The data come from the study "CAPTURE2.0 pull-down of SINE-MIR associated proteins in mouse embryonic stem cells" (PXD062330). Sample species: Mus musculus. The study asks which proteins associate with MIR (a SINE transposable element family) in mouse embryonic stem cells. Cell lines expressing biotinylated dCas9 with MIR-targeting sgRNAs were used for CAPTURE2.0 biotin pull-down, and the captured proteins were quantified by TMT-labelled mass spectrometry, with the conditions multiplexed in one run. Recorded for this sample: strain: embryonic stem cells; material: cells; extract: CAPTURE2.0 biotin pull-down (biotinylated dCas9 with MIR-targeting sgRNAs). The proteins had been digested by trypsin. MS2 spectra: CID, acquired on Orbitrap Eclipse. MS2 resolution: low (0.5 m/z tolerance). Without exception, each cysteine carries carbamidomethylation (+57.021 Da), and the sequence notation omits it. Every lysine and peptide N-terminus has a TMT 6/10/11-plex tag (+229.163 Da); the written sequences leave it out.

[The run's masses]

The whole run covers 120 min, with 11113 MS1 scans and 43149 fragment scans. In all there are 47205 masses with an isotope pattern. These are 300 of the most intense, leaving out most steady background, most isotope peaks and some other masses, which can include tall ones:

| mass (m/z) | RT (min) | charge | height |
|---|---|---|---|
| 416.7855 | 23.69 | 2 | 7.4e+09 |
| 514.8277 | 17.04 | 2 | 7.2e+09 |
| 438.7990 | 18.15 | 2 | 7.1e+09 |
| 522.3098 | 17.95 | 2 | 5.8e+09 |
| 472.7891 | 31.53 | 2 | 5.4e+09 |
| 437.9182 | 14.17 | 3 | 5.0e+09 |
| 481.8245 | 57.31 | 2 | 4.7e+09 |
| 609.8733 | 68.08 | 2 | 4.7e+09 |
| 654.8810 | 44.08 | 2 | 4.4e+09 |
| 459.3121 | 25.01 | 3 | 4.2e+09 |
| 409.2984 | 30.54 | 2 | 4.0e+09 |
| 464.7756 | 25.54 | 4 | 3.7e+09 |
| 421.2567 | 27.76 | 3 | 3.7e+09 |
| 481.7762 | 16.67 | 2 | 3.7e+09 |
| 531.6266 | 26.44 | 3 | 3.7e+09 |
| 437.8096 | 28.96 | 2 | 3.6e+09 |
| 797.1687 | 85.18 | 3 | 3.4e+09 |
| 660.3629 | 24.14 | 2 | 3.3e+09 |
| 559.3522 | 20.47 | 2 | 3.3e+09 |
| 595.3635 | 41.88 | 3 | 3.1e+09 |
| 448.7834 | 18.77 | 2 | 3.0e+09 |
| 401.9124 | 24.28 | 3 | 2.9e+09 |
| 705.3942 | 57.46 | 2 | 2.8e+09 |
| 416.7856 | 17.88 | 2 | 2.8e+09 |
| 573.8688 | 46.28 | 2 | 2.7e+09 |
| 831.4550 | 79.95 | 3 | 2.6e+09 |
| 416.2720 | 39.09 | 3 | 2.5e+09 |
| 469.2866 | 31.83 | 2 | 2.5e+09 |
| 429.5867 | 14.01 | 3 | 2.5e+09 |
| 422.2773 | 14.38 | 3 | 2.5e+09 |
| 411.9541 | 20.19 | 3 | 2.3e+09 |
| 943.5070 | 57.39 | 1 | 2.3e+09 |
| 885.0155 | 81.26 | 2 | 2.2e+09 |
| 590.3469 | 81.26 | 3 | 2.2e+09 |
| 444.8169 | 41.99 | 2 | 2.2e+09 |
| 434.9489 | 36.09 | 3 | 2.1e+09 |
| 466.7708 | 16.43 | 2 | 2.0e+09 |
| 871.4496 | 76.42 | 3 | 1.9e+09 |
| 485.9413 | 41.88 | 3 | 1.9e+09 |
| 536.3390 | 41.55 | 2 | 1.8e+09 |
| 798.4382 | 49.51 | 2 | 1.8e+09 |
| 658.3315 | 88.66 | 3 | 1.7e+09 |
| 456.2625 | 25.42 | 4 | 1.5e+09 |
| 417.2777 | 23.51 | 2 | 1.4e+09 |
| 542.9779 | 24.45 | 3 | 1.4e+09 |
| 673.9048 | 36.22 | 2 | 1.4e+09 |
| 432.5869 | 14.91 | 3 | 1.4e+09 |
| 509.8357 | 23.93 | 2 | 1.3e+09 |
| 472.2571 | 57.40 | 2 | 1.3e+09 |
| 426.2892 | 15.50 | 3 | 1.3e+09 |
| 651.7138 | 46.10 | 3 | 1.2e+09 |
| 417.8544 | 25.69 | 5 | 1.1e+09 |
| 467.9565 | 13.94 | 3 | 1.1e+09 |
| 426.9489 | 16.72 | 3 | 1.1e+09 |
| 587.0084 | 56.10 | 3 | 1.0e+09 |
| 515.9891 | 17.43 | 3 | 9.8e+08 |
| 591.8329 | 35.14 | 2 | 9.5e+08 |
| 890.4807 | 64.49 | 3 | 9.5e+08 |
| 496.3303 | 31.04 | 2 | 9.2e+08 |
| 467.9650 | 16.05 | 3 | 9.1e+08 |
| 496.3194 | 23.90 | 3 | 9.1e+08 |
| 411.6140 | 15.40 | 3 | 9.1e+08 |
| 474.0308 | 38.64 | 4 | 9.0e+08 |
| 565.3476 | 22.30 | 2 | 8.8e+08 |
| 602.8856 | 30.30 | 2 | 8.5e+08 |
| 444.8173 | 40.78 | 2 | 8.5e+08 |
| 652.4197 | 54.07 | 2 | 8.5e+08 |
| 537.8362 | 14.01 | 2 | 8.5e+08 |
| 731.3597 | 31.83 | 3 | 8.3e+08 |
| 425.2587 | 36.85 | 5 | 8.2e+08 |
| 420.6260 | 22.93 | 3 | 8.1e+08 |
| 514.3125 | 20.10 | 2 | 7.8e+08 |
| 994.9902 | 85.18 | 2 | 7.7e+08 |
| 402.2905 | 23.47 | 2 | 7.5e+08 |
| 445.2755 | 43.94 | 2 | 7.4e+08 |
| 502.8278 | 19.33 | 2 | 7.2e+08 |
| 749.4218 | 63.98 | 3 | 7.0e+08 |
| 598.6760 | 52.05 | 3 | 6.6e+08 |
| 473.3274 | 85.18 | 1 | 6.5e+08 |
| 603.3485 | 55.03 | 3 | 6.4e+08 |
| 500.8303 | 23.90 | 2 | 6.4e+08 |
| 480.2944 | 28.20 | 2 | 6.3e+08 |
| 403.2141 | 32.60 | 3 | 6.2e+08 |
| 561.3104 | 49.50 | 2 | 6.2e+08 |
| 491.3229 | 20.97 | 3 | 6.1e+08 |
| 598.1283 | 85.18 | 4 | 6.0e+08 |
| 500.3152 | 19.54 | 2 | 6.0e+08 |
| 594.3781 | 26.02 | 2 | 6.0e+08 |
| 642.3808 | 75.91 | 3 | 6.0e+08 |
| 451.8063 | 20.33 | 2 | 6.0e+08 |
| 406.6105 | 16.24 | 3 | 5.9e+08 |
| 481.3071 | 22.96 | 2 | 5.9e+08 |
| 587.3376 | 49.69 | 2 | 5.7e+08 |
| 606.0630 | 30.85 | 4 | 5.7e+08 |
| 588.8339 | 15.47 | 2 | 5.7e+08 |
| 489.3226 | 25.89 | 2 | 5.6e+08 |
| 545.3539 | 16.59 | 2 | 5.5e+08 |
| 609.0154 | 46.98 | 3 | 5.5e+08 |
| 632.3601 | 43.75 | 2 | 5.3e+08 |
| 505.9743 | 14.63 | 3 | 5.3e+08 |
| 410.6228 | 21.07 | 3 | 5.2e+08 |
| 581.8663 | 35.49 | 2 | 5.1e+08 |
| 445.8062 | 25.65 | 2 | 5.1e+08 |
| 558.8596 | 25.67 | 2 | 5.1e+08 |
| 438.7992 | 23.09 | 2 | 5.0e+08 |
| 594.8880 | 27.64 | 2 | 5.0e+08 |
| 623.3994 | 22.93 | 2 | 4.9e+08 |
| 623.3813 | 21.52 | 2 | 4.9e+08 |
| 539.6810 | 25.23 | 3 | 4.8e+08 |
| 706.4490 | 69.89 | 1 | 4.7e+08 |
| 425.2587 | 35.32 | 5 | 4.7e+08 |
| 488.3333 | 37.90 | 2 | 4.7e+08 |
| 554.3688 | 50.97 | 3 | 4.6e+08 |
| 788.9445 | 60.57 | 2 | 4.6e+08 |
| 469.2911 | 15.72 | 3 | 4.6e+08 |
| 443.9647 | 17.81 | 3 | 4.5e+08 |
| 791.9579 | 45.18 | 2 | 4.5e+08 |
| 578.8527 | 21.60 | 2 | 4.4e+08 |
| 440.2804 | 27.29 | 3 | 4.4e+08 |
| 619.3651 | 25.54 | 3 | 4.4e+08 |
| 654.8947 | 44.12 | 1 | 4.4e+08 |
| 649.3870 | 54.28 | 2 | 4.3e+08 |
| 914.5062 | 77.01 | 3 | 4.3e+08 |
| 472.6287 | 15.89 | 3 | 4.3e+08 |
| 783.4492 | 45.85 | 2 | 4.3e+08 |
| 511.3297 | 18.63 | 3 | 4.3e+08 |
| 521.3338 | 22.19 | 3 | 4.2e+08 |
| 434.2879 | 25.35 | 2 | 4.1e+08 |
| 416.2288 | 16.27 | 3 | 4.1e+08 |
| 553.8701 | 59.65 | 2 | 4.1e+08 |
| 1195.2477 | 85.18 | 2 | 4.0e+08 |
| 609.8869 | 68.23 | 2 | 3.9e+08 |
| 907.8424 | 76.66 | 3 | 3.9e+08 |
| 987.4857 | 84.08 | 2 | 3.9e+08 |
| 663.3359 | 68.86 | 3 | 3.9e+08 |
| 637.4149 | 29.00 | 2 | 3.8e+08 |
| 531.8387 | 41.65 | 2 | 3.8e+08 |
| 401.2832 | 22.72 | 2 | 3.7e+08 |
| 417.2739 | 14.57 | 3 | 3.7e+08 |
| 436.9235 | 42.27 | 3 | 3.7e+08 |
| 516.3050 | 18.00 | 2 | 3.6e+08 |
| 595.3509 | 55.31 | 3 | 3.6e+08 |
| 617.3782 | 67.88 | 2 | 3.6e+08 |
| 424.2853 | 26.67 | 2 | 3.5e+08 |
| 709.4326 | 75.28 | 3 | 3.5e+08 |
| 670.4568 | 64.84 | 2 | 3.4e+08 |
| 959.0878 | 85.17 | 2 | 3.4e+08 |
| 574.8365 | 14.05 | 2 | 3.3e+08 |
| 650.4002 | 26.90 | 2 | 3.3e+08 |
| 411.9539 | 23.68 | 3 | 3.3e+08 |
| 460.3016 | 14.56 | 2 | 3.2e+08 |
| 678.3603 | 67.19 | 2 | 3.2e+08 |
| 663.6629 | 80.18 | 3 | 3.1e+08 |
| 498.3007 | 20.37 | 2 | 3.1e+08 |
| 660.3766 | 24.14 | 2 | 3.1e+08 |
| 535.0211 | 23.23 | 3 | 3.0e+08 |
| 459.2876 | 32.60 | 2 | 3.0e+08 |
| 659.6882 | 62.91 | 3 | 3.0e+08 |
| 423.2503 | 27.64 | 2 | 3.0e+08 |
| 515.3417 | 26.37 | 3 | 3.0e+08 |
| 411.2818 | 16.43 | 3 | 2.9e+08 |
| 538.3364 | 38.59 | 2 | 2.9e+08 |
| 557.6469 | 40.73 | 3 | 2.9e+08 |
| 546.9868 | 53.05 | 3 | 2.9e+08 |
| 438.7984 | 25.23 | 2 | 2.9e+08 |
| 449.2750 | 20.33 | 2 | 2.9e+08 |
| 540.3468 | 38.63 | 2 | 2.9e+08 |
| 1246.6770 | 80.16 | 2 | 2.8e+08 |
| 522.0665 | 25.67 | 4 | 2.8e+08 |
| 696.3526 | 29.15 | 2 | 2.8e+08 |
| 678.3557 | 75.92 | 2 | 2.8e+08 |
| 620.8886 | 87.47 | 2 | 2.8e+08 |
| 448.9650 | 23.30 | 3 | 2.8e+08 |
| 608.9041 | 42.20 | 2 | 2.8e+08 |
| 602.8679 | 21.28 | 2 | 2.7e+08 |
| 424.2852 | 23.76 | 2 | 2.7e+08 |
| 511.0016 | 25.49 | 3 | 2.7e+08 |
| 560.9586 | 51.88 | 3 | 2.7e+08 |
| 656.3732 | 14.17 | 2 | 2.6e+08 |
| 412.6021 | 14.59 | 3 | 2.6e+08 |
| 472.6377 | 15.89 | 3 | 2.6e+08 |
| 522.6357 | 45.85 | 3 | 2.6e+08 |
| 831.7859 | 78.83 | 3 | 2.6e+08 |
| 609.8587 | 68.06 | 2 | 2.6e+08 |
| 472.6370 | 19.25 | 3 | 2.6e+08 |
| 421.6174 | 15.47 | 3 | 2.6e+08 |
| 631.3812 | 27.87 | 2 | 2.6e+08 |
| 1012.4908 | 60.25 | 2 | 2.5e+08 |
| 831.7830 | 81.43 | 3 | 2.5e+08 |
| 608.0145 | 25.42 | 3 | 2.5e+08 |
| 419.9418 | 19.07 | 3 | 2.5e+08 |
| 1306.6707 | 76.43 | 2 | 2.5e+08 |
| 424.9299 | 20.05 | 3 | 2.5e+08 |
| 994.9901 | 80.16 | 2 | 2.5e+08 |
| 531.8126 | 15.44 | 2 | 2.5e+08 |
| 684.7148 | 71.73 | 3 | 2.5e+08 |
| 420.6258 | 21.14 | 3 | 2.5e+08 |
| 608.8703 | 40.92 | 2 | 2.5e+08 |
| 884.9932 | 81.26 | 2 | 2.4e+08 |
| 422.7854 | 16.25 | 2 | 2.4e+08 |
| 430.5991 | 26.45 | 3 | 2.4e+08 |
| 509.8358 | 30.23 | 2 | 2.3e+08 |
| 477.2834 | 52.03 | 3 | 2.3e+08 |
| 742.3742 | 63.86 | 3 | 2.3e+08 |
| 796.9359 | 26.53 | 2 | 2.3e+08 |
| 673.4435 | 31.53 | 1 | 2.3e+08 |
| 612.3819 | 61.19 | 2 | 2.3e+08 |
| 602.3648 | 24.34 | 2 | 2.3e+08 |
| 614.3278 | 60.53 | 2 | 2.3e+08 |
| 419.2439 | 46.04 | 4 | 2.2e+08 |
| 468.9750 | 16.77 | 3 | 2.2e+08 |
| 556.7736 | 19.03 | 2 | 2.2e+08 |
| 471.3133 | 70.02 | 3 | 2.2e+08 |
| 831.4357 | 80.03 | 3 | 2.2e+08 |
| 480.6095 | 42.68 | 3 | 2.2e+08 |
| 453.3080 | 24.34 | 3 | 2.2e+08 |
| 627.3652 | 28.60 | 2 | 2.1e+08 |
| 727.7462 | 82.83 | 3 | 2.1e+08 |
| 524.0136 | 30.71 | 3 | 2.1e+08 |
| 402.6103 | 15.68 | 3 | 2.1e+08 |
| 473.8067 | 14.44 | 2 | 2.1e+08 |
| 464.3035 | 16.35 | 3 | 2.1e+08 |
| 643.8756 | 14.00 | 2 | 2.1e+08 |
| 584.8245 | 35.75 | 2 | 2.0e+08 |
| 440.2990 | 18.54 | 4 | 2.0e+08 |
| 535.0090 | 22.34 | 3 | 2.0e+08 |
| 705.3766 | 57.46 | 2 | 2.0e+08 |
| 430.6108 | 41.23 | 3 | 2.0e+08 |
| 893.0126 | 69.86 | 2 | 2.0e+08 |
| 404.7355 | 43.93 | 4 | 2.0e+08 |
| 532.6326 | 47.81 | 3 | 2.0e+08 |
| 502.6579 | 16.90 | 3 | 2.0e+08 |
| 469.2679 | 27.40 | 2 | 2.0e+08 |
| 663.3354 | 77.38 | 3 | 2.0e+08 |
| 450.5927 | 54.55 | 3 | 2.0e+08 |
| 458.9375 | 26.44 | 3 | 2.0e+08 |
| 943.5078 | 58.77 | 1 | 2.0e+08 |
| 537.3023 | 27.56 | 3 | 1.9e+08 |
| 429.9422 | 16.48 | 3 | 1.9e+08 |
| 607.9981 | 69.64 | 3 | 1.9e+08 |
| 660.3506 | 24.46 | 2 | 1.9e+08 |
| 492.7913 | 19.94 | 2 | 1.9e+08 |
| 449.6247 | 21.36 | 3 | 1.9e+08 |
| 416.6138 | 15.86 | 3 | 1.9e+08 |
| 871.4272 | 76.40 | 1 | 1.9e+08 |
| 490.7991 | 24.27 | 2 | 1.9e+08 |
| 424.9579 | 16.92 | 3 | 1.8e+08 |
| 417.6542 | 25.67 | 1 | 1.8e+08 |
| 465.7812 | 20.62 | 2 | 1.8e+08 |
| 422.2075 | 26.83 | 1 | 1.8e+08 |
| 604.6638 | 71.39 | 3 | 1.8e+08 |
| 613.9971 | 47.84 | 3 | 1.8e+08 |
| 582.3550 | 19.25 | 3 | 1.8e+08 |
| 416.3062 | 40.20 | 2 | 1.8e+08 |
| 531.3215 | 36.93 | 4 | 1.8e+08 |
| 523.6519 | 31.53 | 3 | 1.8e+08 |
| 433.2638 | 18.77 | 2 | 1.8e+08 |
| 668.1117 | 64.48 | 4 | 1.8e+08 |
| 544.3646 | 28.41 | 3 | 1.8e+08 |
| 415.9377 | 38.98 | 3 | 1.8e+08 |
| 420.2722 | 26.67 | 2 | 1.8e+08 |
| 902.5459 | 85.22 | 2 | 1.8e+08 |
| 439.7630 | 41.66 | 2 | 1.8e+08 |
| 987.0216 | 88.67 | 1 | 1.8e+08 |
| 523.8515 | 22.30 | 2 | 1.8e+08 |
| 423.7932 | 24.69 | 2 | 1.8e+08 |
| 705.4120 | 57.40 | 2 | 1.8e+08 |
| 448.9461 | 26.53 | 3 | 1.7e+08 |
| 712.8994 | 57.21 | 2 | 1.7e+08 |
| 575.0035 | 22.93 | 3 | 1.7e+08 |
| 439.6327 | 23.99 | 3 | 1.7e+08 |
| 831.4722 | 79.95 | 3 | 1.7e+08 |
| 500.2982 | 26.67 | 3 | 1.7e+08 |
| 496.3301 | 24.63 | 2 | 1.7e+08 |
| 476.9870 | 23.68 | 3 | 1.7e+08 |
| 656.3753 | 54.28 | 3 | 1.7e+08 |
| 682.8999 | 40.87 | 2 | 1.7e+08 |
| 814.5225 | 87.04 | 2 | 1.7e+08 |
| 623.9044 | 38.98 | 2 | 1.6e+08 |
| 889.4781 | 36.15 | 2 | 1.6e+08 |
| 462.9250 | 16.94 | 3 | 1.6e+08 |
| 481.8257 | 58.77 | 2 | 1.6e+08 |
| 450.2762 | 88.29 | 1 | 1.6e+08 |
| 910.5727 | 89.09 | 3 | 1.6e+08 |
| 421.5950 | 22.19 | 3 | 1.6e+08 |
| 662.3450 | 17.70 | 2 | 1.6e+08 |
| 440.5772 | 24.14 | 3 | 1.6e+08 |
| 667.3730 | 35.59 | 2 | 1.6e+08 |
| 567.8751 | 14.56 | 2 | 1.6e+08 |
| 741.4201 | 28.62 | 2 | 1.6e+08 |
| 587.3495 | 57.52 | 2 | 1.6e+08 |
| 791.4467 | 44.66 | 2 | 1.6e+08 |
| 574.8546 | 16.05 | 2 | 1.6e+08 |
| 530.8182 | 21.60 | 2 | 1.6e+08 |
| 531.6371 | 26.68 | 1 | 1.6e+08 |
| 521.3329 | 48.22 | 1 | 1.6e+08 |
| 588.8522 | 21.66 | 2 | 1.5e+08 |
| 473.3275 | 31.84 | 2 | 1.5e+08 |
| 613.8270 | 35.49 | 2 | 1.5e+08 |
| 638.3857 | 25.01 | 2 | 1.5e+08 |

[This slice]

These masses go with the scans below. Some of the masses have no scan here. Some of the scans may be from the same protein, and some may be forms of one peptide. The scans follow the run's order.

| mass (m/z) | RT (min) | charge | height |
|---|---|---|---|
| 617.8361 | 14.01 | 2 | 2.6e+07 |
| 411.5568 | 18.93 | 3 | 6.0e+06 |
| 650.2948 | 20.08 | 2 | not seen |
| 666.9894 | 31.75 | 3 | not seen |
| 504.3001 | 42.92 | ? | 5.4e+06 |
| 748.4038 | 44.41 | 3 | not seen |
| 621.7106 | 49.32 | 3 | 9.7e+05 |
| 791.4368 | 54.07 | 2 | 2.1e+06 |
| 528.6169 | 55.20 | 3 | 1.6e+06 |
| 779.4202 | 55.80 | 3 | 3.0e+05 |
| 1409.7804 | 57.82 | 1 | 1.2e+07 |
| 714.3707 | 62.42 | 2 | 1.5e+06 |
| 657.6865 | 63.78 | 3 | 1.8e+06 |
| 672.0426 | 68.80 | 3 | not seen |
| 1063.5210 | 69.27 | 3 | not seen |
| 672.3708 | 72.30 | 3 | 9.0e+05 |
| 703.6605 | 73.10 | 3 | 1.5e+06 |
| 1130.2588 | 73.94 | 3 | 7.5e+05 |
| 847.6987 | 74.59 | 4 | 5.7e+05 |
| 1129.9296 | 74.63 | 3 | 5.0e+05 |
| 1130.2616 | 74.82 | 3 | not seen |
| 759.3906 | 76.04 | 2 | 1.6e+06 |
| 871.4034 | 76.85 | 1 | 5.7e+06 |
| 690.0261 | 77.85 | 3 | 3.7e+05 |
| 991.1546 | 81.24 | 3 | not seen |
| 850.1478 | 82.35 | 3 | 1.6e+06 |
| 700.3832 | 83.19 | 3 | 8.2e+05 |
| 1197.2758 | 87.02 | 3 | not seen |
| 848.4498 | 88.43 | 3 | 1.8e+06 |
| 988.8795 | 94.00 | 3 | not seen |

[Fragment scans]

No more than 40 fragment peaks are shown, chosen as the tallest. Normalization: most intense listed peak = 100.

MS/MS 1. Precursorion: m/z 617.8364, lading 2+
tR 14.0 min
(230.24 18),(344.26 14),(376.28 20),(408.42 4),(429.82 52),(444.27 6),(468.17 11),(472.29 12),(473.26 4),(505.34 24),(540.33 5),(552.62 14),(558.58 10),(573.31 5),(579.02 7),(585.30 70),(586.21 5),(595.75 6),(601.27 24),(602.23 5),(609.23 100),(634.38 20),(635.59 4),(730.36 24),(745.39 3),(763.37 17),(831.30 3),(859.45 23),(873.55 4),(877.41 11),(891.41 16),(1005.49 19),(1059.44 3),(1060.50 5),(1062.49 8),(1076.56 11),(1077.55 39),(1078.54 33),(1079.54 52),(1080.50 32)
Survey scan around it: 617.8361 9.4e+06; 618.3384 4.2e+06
Fragment matches: y5 (634.38), y6 +E (763.37), b2 +LE (472.29), b3 +E (601.27), b7 (1060.50), y3-17 (344.26), y6-18 (745.39), a2 (444.27), a3 (573.31), p-18(2+) (609.23), b2 13C (473.26), b3 13C (602.23)
Top hit: LEECLSVR
Conf.: weak
From: Proton-associated sugar transporter A (Slc45a1, Q8BIV7), if the peptide is right

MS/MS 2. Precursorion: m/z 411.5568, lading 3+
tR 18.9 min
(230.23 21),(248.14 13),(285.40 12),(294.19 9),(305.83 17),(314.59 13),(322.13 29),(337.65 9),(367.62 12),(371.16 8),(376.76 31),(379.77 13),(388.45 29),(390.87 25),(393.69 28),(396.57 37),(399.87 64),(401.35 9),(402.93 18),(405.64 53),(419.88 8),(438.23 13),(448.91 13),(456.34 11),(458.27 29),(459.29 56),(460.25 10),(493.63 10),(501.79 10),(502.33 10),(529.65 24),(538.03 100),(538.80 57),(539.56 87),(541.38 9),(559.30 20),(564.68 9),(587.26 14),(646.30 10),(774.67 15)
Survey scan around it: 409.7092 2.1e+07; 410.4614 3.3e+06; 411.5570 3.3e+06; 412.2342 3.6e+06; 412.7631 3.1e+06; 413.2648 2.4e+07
Fragment matches: y2 +FR (322.13), y3 +H (459.29), y4 +Q (587.26), y4(2+) (294.19), y5(2+) +S (337.65), y6(2+) +T (388.45), b2 +VE (458.27), b3 +T (559.30), b4 +S (646.30), b6(2+) +QH (456.34), p-18(3+) (405.64), y3 13C (460.25)
Top hit: VETSQHFR
Conf.: very strong
From: Lamina-associated polypeptide 2, isoforms beta/delta/epsilon/gamma (Tmpo, Q61029)

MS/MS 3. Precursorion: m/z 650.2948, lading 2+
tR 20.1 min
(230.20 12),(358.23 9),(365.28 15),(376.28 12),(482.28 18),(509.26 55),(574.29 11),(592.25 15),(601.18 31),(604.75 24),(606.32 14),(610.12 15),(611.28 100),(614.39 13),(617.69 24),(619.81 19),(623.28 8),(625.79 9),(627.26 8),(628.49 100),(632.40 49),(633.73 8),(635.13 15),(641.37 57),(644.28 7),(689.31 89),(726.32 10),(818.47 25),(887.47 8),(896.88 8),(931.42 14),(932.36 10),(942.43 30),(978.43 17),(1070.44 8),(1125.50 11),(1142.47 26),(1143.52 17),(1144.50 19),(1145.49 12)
Fragment matches: y3 +CFR (482.28), y4 +E (611.28), y5 +D (726.32), y7 +SE (942.43), b1 +Q (358.23), b3 +SE (574.29), b4 +D (689.31), b5 +E (818.47), b6 +C (978.43), b7 +F (1125.50), p-18(2+) (641.37)
Top hit: QSEDECFR
Conf.: very strong
From: Histone-lysine N-methyltransferase NSD2 (Nsd2, Q8BVE8)

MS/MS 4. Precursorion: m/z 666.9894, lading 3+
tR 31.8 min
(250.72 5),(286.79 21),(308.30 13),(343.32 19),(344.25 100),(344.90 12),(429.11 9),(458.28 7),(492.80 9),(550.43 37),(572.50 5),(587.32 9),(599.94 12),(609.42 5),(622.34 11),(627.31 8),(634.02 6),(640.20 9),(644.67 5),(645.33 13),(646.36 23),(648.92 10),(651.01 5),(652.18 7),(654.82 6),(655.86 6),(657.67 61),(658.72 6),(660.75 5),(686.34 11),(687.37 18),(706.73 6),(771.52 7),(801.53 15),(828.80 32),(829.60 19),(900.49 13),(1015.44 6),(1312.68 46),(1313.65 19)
Fragment matches: y3 +APR (343.32), y4 +D (458.28), y5 +E (587.32), y6 +V (686.34), y7 +D (801.53), y8 +V (900.49), y9 +D (1015.44), y12 +PAE (1312.68), b3 +RAD (572.50), b3(2+) (286.79), b4 +D (687.37), b4(2+) (344.25), b7(2+) +PAE (492.80), b8(2+) +D (550.43), b9(2+) +V (599.94), b10(2+) +D (657.67), b12(2+) +VE (771.52), b13(2+) +D (828.80)
Top hit: RADDPAEDVDVEDAPR
Conf.: very strong
From: Histone-lysine N-methyltransferase NSD2 (Nsd2, Q8BVE8)

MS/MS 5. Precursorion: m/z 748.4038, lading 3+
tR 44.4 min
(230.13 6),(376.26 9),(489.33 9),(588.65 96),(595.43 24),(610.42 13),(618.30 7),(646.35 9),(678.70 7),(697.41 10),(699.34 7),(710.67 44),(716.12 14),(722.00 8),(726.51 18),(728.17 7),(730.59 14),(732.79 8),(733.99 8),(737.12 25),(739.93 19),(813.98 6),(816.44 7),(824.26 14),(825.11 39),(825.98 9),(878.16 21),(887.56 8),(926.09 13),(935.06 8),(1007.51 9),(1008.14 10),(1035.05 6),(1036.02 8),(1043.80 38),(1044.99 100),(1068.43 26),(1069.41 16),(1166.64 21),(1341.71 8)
Fragment matches: y1 +K (376.26), y2 +L (489.33), y3 +E (618.30), y7(2+) (646.35), y8(2+) +E (710.67), y10(2+) +ND (825.11), y12(2+) +SD (926.09), b5 (824.26), b7 +ED (1068.43), b11(2+) (878.16), y6(2+) or y11(3+) (588.65), b7 13C (1069.41)
Top hit: YSDNDEDSKIELK
Conf.: very strong
From: Lamina-associated polypeptide 2, isoforms beta/delta/epsilon/gamma (Tmpo, Q61029)

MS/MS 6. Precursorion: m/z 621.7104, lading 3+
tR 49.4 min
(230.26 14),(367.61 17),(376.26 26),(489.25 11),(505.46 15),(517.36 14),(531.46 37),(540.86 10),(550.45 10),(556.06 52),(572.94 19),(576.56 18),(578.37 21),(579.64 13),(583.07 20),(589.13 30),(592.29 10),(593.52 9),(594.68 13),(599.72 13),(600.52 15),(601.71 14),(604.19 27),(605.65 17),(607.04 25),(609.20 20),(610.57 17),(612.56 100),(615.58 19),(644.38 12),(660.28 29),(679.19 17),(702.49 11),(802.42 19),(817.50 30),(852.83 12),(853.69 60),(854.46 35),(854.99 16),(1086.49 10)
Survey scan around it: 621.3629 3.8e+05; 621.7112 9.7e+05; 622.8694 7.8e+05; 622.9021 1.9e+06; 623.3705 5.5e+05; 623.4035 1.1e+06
Fragment matches: y1 +K (376.26), y2 +L (489.25), y3 +S (576.56), y5 +PE (802.42), y8(2+) +KPF (702.49), b3 +TEK (817.50), b5(2+) +PF (531.46), b7(2+) +PE (644.38)
Top hit: TEKPFPESLK
Conf.: very strong
From: Histone-lysine N-methyltransferase NSD2 (Nsd2, Q8BVE8)

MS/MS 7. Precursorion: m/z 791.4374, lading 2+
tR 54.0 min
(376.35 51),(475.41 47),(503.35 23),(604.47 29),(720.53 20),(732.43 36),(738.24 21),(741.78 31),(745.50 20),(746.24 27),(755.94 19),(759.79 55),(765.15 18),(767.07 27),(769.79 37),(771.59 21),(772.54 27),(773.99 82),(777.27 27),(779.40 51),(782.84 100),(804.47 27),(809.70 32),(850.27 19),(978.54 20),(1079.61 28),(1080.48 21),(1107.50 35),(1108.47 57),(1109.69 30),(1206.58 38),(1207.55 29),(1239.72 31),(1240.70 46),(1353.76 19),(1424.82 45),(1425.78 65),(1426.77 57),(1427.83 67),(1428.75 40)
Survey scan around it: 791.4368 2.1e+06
Fragment matches: y1 +K (376.35), y2 +V (475.41), y3 +E (604.47), y4 +Q (732.43), y7 +FEA (1079.61), y8 +C (1239.72), b2 +LC (503.35), b4 +FE (779.40), b6 +AQ (978.54), b7 +E (1107.50), b8 +V (1206.58), y7 13C (1080.48), b8 13C (1207.55)
Top hit: LCFEAQEVK
Conf.: very strong
From: Histone-lysine N-methyltransferase NSD2 (Nsd2, Q8BVE8)

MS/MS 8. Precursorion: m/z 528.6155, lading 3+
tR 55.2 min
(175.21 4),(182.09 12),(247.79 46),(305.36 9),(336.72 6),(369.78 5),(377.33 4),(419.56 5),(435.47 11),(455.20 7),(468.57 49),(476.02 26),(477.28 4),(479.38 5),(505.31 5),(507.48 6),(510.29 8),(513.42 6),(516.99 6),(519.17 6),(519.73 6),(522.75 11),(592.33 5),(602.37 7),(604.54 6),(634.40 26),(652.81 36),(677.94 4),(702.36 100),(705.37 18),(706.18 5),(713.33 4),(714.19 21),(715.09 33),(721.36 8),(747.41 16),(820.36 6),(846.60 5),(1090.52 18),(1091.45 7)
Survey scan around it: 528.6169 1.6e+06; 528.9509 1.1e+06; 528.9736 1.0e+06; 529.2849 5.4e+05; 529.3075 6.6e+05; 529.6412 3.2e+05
Fragment matches: y1 +R (175.21), y3(2+) +YR (247.79), y4(2+) +D (305.36), y5(2+) +E (369.78), y7(2+) +LV (476.02), y9(2+) +QE (604.54), b1 +F (377.33), b2 +Q (505.31), b3 +E (634.40), b4 +L (747.41), b5 +V (846.60), b7 +ED (1090.52), b9(2+) +YR (705.37), y4-17 (592.33), y5-17 (721.36), y6-17 (820.36), b6-18(2+) (479.38), p-18(3+) (522.75), b7 13C (1091.45)
Top hit: FQELVEDYRR
Conf.: very strong
From: Histone acetyltransferase type B catalytic subunit (Hat1, Q8BY71)

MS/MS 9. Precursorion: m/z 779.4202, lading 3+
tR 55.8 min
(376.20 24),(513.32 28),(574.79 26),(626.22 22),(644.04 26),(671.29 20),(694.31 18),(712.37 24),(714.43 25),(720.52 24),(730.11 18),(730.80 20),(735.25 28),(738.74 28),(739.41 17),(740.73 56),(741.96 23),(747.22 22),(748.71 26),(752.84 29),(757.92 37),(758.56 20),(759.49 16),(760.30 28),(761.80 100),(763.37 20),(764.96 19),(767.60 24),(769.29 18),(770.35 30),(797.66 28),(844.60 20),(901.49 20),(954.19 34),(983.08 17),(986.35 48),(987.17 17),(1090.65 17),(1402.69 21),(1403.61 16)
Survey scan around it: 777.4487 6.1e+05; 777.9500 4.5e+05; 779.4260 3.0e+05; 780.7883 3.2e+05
Fragment matches: y1 +K (376.20), y2 +H (513.32), y3 +I (626.22), y5 +FQ (901.49), y11(2+) (747.22), y12(2+) +T (797.66), y15(2+) +PSQ (954.19)
Top hit: TVPSQTGGETFTFQIHK
Conf.: weak
From: Histone acetyltransferase type B catalytic subunit (Hat1, Q8BY71), if the peptide is right

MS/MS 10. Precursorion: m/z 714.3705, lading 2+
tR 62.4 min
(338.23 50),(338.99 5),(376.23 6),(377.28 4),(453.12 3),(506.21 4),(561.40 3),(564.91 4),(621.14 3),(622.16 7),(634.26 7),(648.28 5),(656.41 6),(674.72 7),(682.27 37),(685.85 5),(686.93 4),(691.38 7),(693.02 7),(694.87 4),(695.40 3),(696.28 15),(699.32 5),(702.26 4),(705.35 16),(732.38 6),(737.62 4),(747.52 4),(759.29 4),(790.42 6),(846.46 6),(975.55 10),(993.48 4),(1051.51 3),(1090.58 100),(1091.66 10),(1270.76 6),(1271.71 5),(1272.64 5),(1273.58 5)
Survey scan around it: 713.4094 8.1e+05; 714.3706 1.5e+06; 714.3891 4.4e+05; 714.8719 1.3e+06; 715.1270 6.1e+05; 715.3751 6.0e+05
Compared with scan 8, this peptide measures about 156.10 Da lighter. Shared peaks include scan 8's b1, b3, b4, b5 and b7.
Fragment matches: y2 +YR (338.23), y8 (1051.51), b1 +F (377.28), b3 +QE (634.26), b4 +L (747.52), b5 +V (846.46), b6 +E (975.55), b7 +D (1090.58), p-18(2+) (705.35), b7 13C (1091.66)
Top hit: FQELVEDYR
Conf.: very strong
From: Histone acetyltransferase type B catalytic subunit (Hat1, Q8BY71)

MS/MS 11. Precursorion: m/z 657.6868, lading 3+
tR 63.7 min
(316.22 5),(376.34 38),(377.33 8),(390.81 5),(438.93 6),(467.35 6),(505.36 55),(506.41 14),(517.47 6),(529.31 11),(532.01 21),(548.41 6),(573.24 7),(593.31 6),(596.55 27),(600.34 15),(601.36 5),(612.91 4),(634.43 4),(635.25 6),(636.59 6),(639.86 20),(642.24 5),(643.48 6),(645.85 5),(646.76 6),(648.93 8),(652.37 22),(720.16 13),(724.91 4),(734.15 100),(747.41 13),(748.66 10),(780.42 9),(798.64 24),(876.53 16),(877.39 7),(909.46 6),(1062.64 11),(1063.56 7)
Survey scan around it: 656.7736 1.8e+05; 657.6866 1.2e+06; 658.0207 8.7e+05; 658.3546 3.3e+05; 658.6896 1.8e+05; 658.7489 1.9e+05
Fragment matches: y1 +K (376.34), y2 +E (505.36), y3 +F (652.37), y4 +Q (780.42), y4(2+) (390.81), y5 +E (909.46), y7(2+) +GE (548.41), y8(2+) +E (612.91), b3 +SLV (529.31), b4 +A (600.34), b5 +F (747.41), b6 +E (876.53), b6(2+) (438.93), b7(2+) +G (467.35), b8 +E (1062.64), b8(2+) (532.01), b9(2+) +E (596.55), b11(2+) +QF (734.15), b12(2+) +E (798.64), y3-18 (634.43), y3-17 (635.25), b11-18(2+) (724.91), y1 13C (377.33), y2 13C (506.41), b4 13C (601.36), b6 13C (877.39), b8 13C (1063.56)
Top hit: SLVAFEGEEQFEK
Conf.: very strong
From: Histone-lysine N-methyltransferase NSD2 (Nsd2, Q8BVE8)

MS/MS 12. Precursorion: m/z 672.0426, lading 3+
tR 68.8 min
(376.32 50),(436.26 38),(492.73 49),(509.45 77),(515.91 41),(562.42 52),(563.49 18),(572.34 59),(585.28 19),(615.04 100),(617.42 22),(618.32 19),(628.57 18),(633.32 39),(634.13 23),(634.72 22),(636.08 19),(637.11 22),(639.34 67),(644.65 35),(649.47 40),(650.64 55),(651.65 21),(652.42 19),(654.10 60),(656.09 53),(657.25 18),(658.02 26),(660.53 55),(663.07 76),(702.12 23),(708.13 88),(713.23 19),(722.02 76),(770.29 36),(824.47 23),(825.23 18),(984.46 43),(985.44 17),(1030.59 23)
Fragment matches: y1 +K (376.32), y7 (1030.59), y7(2+) (515.91), y8(2+) +L (572.34), b6(2+) (436.26), b7 +L (984.46), b7(2+) (492.73), b9(2+) +PF (615.04), b7 13C (985.44)
Top hit: FNGHDALPFLPAEK
Conf.: strong
From: Histone-lysine N-methyltransferase NSD2 (Nsd2, Q8BVE8)

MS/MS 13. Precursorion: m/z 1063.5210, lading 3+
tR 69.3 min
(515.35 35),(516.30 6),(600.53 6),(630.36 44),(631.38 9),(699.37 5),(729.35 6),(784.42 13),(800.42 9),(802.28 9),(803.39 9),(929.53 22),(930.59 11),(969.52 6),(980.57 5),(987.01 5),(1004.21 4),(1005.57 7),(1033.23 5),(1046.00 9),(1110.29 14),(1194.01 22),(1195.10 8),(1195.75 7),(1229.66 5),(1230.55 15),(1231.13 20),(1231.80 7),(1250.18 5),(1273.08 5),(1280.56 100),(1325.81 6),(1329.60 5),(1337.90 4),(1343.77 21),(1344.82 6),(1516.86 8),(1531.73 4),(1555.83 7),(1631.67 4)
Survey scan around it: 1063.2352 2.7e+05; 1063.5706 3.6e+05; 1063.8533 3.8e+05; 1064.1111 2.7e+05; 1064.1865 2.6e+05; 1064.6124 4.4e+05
Fragment matches: y5 (515.35), y6 +D (630.36), y7 +V (729.35), y8 +A (800.42), b5 (699.37), b7 +TE (929.53), b11 (1325.81), b13 +MV (1555.83), b18(2+) (987.01), b23(2+) (1230.55), b24(2+) +V (1280.56), b25(2+) +D (1337.90), y5 13C (516.30), y6 13C (631.38), b7 13C (930.59)
Top hit: EAGIVTEPLGEMVDSSGASEEAAVDPGSVR
Conf.: strong
From: Histone-lysine N-methyltransferase NSD2 (Nsd2, Q8BVE8)

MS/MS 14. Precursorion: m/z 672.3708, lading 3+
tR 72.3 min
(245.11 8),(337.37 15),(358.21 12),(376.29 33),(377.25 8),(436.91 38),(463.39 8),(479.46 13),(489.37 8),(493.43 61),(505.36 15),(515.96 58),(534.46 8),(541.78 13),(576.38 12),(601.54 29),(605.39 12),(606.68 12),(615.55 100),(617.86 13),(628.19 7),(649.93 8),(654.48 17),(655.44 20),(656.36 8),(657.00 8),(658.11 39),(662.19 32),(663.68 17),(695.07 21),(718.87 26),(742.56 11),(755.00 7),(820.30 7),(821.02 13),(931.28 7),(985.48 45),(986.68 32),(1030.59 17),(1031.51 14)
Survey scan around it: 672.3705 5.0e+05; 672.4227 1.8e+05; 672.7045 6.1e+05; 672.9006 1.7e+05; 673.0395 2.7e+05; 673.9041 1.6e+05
Compared with scan 12, this peptide measures about 0.98 Da heavier. Shared peaks include scan 12's y1, y7 and y7(2+).
Fragment matches: y1 +K (376.29), y2 +E (505.36), y3 +A (576.38), y4(2+) +P (337.37), y7 +PFL (1030.59), y7(2+) (515.96), b6(2+) (436.91), b7 +L (985.48), b7(2+) (493.43), b8(2+) +P (541.78), b9(2+) +F (615.55), y1-18 (358.21), y4-18 (655.44), y7 13C (1031.51)
Top hit: FN(+0.98)GHDALPFLPAEK
Conf.: strong
From: Histone-lysine N-methyltransferase NSD2 (Nsd2, Q8BVE8)

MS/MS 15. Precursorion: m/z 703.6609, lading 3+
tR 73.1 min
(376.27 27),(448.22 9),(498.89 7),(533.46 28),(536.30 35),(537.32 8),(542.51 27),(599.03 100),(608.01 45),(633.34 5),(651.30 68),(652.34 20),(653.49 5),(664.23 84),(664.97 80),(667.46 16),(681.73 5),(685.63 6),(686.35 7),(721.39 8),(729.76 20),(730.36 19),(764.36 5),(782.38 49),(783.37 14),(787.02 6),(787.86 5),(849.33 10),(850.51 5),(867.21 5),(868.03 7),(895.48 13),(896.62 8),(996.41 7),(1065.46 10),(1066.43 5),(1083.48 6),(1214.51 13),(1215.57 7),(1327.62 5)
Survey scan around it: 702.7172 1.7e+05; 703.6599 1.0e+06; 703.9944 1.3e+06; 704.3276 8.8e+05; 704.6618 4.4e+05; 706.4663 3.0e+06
Fragment matches: y1 +K (376.27), y2 +C (536.30), y3 +D (651.30), y4 +M (782.38), y5 +L (895.48), y5(2+) (448.22), b6 (849.33), b7 +F (996.41), b7(2+) (498.89), b8 +S (1083.48), b8(2+) (542.51), b9 +M (1214.51), b9(2+) (608.01), b10 +L (1327.62), b10(2+) (664.23), b11(2+) +M (729.76), b13(2+) +DC (867.21), y3-18 (633.34), y4-18 (764.36), y9-18(2+) (686.35), b8-18 (1065.46), b8-18(2+) (533.46), b9-18(2+) (599.03), y2 13C (537.32), y3 13C (652.34), y4 13C (783.37), b6 13C (850.51), y5 13C (896.62), b8-18 13C (1066.43), b9 13C (1215.57)
Top hit: MACGAEFSMLMDCK
Conf.: very strong
From: Protein RCC2 (Rcc2, Q8BK67)

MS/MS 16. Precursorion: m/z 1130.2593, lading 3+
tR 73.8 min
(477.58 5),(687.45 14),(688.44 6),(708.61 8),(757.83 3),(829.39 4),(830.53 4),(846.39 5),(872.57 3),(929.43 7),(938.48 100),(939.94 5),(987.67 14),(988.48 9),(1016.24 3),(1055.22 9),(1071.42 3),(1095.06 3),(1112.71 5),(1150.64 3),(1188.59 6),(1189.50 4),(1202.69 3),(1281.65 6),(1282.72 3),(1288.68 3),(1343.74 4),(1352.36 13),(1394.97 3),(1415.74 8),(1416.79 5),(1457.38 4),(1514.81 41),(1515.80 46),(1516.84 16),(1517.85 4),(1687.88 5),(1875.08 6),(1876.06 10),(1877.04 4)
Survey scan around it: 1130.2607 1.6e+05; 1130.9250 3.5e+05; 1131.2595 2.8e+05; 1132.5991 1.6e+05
Fragment matches: y4 (687.45), y6 +GQ (872.57), y8 +YN(+0.98) (1150.64), y9 +M (1281.65), y10 +I (1394.97), y15 (1875.08), y15(2+) (938.48), b6 (829.39), b12 (1415.74), y7 or y16(2+) (987.67), b13 or y27(2+) (1514.81), y9 13C (1282.72), b12 13C (1416.79)
Top hit: MGQLGLGNQTDAVPSPAQIMYN(+0.98)GQPITK
Conf.: strong
From: Protein RCC2 (Rcc2, Q8BK67)

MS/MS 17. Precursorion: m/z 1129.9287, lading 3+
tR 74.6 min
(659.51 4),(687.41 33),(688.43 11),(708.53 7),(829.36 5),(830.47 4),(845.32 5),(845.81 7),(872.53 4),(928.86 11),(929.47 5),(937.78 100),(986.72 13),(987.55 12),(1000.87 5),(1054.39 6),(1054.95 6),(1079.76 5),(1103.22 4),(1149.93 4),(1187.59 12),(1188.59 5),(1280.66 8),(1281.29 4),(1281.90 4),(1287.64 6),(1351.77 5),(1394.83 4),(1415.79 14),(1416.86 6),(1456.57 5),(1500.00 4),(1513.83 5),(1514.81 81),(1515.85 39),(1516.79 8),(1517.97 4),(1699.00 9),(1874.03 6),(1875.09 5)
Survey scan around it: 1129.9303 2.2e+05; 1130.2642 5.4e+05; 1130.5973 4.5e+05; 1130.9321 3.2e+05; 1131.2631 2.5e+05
Against scan 16, the neutral mass is about 0.99 Da lighter. Recurring here: that scan's b6, b12, y4 and y6.
Fragment matches: y4 (687.41), y6 +GQ (872.53), y7 +N (986.72), y8 +Y (1149.93), y9 +M (1280.66), y15 (1874.03), y15(2+) (937.78), b4 (659.51), b6 +GL (829.36), b12 (1415.79), b15 +VPS (1699.00), b26(2+) (1456.57), y15-18(2+) or y15-17(2+) (928.86), y4 13C (688.43), b12 13C (1416.86), y15 13C (1875.09)
Top hit: MGQLGLGNQTDAVPSPAQIMYNGQPITK
Conf.: strong
From: Protein RCC2 (Rcc2, Q8BK67)

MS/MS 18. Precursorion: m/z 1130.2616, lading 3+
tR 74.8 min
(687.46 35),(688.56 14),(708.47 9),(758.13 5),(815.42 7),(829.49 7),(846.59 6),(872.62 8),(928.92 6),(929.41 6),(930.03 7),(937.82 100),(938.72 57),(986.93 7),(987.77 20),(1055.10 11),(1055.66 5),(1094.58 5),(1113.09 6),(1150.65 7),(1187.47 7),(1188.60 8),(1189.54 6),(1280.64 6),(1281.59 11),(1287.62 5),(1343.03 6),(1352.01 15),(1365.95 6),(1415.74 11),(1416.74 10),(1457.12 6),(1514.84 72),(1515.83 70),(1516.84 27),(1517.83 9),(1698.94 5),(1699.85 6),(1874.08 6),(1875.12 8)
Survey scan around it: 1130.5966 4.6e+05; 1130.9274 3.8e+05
The same precursor as scan 16. The peaks in common include that scan's b6, b12, y4, y6, y8, y9 and y15.
Fragment matches: y4 (687.46), y5 +Q (815.42), y6 +G (872.62), y8 +YN(+0.98) (1150.65), y9 +M (1281.59), y15 (1875.12), y15(2+) (937.82), y16(2+) +V (987.77), y22(2+) (1280.64), y24(2+) +GL (1365.95), b6 (829.49), b12 (1415.74), b12(2+) (708.47), b15 +VPS (1698.94), b23(2+) (1287.62), b24(2+) +Q (1352.01), y15-18(2+) (928.92), b13 or y27(2+) (1514.84), y4 13C (688.56), b12 13C (1416.74), b15 13C (1699.85)
Top hit: MGQLGLGNQTDAVPSPAQIMYN(+0.98)GQPITK
Conf.: strong
From: Protein RCC2 (Rcc2, Q8BK67)

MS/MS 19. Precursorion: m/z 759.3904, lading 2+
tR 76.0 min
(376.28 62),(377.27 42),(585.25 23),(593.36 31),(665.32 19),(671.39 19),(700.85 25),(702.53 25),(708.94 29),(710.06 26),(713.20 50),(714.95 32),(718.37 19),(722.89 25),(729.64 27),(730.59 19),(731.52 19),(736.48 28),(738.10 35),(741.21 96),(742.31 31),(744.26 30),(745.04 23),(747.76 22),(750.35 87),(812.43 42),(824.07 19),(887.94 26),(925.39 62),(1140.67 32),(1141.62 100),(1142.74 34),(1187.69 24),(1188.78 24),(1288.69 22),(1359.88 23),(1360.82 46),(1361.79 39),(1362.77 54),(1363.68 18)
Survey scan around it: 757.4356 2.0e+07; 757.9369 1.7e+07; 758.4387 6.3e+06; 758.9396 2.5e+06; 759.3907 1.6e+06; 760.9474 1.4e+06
Fragment matches: y5 (593.36), y9 (1141.62), b3 +FCQ (665.32), b4 +F (812.43), b5 +L (925.39), p-18(2+) (750.35), y9 13C (1142.74)
Top hit: FCQFLPSFSR
Conf.: strong
From: Histone acetyltransferase type B catalytic subunit (Hat1, Q8BY71)

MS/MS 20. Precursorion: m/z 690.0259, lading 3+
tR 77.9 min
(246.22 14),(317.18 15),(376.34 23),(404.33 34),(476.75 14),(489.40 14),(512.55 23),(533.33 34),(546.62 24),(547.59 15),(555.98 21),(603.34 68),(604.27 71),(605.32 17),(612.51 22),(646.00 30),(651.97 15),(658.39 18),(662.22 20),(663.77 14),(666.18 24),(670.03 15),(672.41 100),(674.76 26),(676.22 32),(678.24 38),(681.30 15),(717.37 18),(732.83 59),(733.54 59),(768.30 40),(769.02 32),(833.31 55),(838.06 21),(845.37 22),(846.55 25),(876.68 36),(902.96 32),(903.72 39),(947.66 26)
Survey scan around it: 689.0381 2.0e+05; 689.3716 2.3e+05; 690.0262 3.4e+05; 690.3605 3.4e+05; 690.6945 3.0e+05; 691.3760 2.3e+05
Fragment matches: y2 +AR (246.22), y3 +A (317.18), y4 +S (404.33), y5 +E (533.33), y6 +A (604.27), y7 +L (717.37), y8 +Q (845.37), b4 (658.39), b8(2+) (555.98), b9(2+) +L (612.51), b10(2+) +Q (676.22), b11(2+) +L (732.83), b12(2+) +A (768.30), b13(2+) +E (833.31), b14(2+) +S (876.68), b16(2+) +AA (947.66), y16-18(2+) (846.55), b9-18(2+) (603.34), b15-18(2+) (902.96), y6 13C (605.32)
Top hit: ENANFFASLQLAESAAR
Conf.: very strong
From: WD repeat-containing protein 76 (Wdr76, A6PWY4)

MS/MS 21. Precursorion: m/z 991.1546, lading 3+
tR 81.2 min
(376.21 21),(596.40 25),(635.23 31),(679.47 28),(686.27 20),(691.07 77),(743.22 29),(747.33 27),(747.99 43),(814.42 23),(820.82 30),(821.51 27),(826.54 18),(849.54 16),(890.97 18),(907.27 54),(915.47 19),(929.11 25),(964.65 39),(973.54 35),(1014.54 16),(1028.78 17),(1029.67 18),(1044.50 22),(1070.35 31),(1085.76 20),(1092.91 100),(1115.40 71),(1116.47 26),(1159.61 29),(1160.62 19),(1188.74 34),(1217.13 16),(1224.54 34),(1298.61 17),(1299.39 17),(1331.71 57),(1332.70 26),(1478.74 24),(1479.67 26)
Fragment matches: y1 +K (376.21), y3 +GY (596.40), y4 +F (743.22), y5 +A (814.42), y6 +T (915.47), y7 +E (1044.50), y8 +D (1159.61), y10 +GD (1331.71), y11 +F (1478.74), y14(2+) +HQL (929.11), b6 (1014.54), b9(2+) +THQ (691.07), b10(2+) +L (747.33), b11(2+) +F (820.82), b12(2+) +G (849.54), b13(2+) +D (907.27), b14(2+) +D (964.65), b18(2+) (1188.74), b19(2+) +G (1217.13), b20(2+) +Y (1298.61), b17(2+) or b7 (1115.40), y8 13C (1160.62), y10 13C (1332.70), y11 13C (1479.67)
Top hit: TFFPEYTHQLFGDDETAFGYK
Conf.: very strong
From: Histone acetyltransferase type B catalytic subunit (Hat1, Q8BY71)

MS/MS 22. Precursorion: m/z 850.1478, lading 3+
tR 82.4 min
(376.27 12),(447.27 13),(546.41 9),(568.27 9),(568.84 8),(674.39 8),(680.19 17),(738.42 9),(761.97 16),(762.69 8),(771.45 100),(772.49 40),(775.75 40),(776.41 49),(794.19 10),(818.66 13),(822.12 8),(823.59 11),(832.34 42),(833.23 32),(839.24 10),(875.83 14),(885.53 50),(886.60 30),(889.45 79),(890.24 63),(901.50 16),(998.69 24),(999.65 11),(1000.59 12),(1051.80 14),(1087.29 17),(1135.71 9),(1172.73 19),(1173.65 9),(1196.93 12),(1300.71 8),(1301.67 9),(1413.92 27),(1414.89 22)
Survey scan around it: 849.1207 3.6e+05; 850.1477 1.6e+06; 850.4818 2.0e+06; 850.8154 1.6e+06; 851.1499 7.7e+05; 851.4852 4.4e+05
Fragment matches: y1 +K (376.27), y2 +A (447.27), y3 +V (546.41), y4 +Q (674.39), y5 +P (771.45), y6 +N (885.53), y7 +L (998.69), y8 +H (1135.71), y8(2+) (568.27), b4 (738.42), b5 +Y (901.50), b6 +V (1000.59), b8 +GD (1172.73), b9 +Q (1300.71), b11(2+) +LH (776.41), b12(2+) +L (832.34), b13(2+) +N (889.45), b16(2+) +PQV (1051.80), b17(2+) +A (1087.29), b12-18(2+) (823.59), y5 13C (772.49), y6 13C (886.60), y7 13C (999.65), b8 13C (1173.65)
Top hit: FTFLYVGDQLHLNPQVAK
Conf.: very strong
From: Histone-lysine N-methyltransferase NSD2 (Nsd2, Q8BVE8)

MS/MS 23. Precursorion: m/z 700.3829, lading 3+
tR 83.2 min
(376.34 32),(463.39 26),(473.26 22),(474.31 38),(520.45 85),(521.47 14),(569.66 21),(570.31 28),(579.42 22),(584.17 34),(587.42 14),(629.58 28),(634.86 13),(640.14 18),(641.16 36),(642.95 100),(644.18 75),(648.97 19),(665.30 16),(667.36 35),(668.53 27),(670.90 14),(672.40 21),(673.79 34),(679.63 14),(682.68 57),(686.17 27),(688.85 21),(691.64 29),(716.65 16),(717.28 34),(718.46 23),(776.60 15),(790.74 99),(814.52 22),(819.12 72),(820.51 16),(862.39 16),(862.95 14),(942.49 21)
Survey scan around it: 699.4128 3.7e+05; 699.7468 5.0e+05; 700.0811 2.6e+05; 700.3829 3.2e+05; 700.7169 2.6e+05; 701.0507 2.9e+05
Fragment matches: y1 +K (376.34), y2 +S (463.39), y4 +FG (667.36), y5 +F (814.52), y8(2+) +PVF (579.42), b6 (942.49), b11(2+) (790.74), b12(2+) +G (819.12), b13(2+) +S (862.39), y3 or b7(2+) (520.45), b10(2+) or y10(2+) (717.28)
Top hit: HEIGEFPVFFFGSK
Conf.: very strong
From: Histone-lysine N-methyltransferase NSD2 (Nsd2, Q8BVE8)

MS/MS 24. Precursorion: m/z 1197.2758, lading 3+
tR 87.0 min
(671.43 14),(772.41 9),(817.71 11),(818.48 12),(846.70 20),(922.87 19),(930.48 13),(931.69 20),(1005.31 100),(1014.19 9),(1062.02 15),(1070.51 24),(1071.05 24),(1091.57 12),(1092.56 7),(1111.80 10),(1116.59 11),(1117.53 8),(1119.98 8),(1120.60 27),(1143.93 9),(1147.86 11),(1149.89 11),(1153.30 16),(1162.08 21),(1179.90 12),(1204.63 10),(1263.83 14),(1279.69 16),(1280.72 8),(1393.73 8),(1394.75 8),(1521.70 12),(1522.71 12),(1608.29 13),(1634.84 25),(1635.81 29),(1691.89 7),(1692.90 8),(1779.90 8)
Fragment matches: b8 (1091.57), b9 +I (1204.63), b19(2+) (1149.89), y5-17 (772.41), b8 13C (1092.56)
Top hit: VGLFAVCDIPAGTELTFNYNLDCLGNEK with an M+1 precursor
Conf.: weak
From: Histone-lysine N-methyltransferase NSD2 (Nsd2, Q8BVE8), if the peptide is right

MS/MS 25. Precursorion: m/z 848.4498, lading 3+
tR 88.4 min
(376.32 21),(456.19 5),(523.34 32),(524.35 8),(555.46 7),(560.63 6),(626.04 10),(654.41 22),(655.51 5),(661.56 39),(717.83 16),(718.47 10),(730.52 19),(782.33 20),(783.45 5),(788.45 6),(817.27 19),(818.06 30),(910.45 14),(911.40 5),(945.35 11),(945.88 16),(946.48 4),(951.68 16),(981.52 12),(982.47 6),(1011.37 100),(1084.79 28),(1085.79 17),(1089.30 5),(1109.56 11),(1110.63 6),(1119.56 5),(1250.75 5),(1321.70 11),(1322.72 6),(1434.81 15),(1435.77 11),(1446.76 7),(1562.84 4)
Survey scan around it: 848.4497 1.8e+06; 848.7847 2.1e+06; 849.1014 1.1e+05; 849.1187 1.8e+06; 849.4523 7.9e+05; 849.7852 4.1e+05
Fragment matches: y1 +K (376.32), y2 +F (523.34), y3 +M (654.41), y5 +QQ (910.45), y6 +A (981.52), y7 +Q (1109.56), y7(2+) (555.46), b5 (788.45), b8 +SED (1119.56), b9 +M (1250.75), b9(2+) (626.04), b10 +A (1321.70), b10(2+) (661.56), b11 +I (1434.81), b11(2+) (717.83), b12 +Q (1562.84), b13(2+) +A (817.27), b15(2+) +QQ (945.88), b16(2+) +M (1011.37), b17(2+) +F (1084.79), y4 or b12(2+) (782.33), y2 13C (524.35), y3 13C (655.51), y5 13C (911.40), y6 13C (982.47), y7 13C (1110.63), b10 13C (1322.72), b11 13C (1435.77)
Top hit: LLQGFSEDMAIQAQQMFK
Conf.: very strong
From: Histone acetyltransferase type B catalytic subunit (Hat1, Q8BY71)

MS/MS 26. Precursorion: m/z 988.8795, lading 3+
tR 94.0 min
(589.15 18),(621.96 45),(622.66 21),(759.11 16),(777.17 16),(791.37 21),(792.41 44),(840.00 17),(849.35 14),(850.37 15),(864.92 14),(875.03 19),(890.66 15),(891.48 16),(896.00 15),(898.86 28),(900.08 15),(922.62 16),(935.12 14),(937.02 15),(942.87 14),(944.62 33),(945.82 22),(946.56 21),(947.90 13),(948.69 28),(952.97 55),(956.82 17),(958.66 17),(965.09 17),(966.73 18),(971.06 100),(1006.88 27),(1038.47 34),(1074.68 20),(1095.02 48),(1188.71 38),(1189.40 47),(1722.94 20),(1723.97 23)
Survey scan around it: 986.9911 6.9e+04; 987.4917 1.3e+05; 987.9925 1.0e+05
Fragment matches: y6 (589.15), y8 +GM (777.17), y9 +L (890.66), y11 +AL (1074.68), y17 (1722.94), b10(2+) (621.96), b13(2+) +PLE (791.37), b14(2+) +P (840.00), b16(2+) +LV (946.56), b18(2+) +AL (1038.47), b19(2+) +L (1095.02), b21(2+) +GM (1188.71), y17 13C (1723.97)
Top hit: THPVPIGTPIPLEPLVALLGMPEEGSA
Conf.: strong
From: Zinc finger protein 668 (Znf668, Q8K2R5)

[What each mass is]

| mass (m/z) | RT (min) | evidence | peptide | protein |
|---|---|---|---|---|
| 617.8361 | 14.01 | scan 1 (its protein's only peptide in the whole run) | LEECLSVR (only a guess) | Slc45a1, if the peptide is right (rests on one peptide) |
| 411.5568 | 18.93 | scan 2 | VETSQHFR | Tmpo |
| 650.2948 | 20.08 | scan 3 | QSEDECFR | Nsd2 |
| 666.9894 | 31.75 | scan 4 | RADDPAEDVDVEDAPR | Nsd2 |
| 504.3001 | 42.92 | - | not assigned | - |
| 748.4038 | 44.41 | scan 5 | YSDNDEDSKIELK | Tmpo |
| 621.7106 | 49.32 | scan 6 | TEKPFPESLK | Nsd2 |
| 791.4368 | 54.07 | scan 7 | LCFEAQEVK | Nsd2 |
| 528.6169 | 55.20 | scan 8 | FQELVEDYRR | Hat1 |
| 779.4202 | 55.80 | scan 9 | TVPSQTGGETFTFQIHK (only a guess) | Hat1, if the peptide is right |
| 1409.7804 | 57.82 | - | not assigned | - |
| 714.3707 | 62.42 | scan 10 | FQELVEDYR | Hat1 |
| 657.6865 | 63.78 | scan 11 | SLVAFEGEEQFEK | Nsd2 |
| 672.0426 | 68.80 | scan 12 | FNGHDALPFLPAEK | Nsd2 |
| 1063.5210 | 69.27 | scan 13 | EAGIVTEPLGEMVDSSGASEEAAVDPGSVR | Nsd2 |
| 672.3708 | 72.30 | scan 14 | FN(+0.98)GHDALPFLPAEK | Nsd2 |
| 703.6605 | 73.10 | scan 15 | MACGAEFSMLMDCK | Rcc2 |
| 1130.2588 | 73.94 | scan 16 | MGQLGLGNQTDAVPSPAQIMYN(+0.98)GQPITK | Rcc2 |
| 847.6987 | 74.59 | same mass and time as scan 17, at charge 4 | MGQLGLGNQTDAVPSPAQIMYNGQPITK | Rcc2 |
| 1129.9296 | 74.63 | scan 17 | MGQLGLGNQTDAVPSPAQIMYNGQPITK | Rcc2 |
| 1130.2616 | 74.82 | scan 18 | MGQLGLGNQTDAVPSPAQIMYN(+0.98)GQPITK | Rcc2 |
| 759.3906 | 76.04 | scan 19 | FCQFLPSFSR | Hat1 |
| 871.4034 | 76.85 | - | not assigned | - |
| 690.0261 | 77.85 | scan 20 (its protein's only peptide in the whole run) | ENANFFASLQLAESAAR | Wdr76 (rests on one peptide) |
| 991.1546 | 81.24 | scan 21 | TFFPEYTHQLFGDDETAFGYK | Hat1 |
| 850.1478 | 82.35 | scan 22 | FTFLYVGDQLHLNPQVAK | Nsd2 |
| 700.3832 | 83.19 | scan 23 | HEIGEFPVFFFGSK | Nsd2 |
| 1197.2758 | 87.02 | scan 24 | VGLFAVCDIPAGTELTFNYNLDCLGNEK with an M+1 precursor (uncertain) | Nsd2, if the peptide is right |
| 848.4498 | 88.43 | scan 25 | LLQGFSEDMAIQAQQMFK | Hat1 |
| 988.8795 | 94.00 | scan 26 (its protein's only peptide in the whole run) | THPVPIGTPIPLEPLVALLGMPEEGSA | Znf668 (rests on one peptide) |

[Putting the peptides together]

- Scans 2 and 5: 2 peptides of Lamina-associated polypeptide 2, isoforms beta/delta/epsilon/gamma (Tmpo, Q61029). These scans cover residues 182-194 and 261-268 of its 452 residues.
- Scans 3, 4, 6, 7, 11, 12, 13, 14, 22 and 23: 9 peptides of Histone-lysine N-methyltransferase NSD2 (Nsd2, Q8BVE8). These scans cover residues 65-78, 98-106, 280-292, 344-391, 531-546, 913-926, 1237-1244 and 1338-1347 of its 1365 residues. Scan 24 may belong here too.
- Scans 8, 10, 19, 21 and 25: 5 peptides of Histone acetyltransferase type B catalytic subunit (Hat1, Q8BY71). These scans cover residues 47-67, 290-299, 302-319 and 399-408 of its 416 residues. Scan 9 may belong here too.
- Scans 15, 16, 17 and 18: 2 peptides of Protein RCC2 (Rcc2, Q8BK67). These scans cover residues 229-270 of its 520 residues.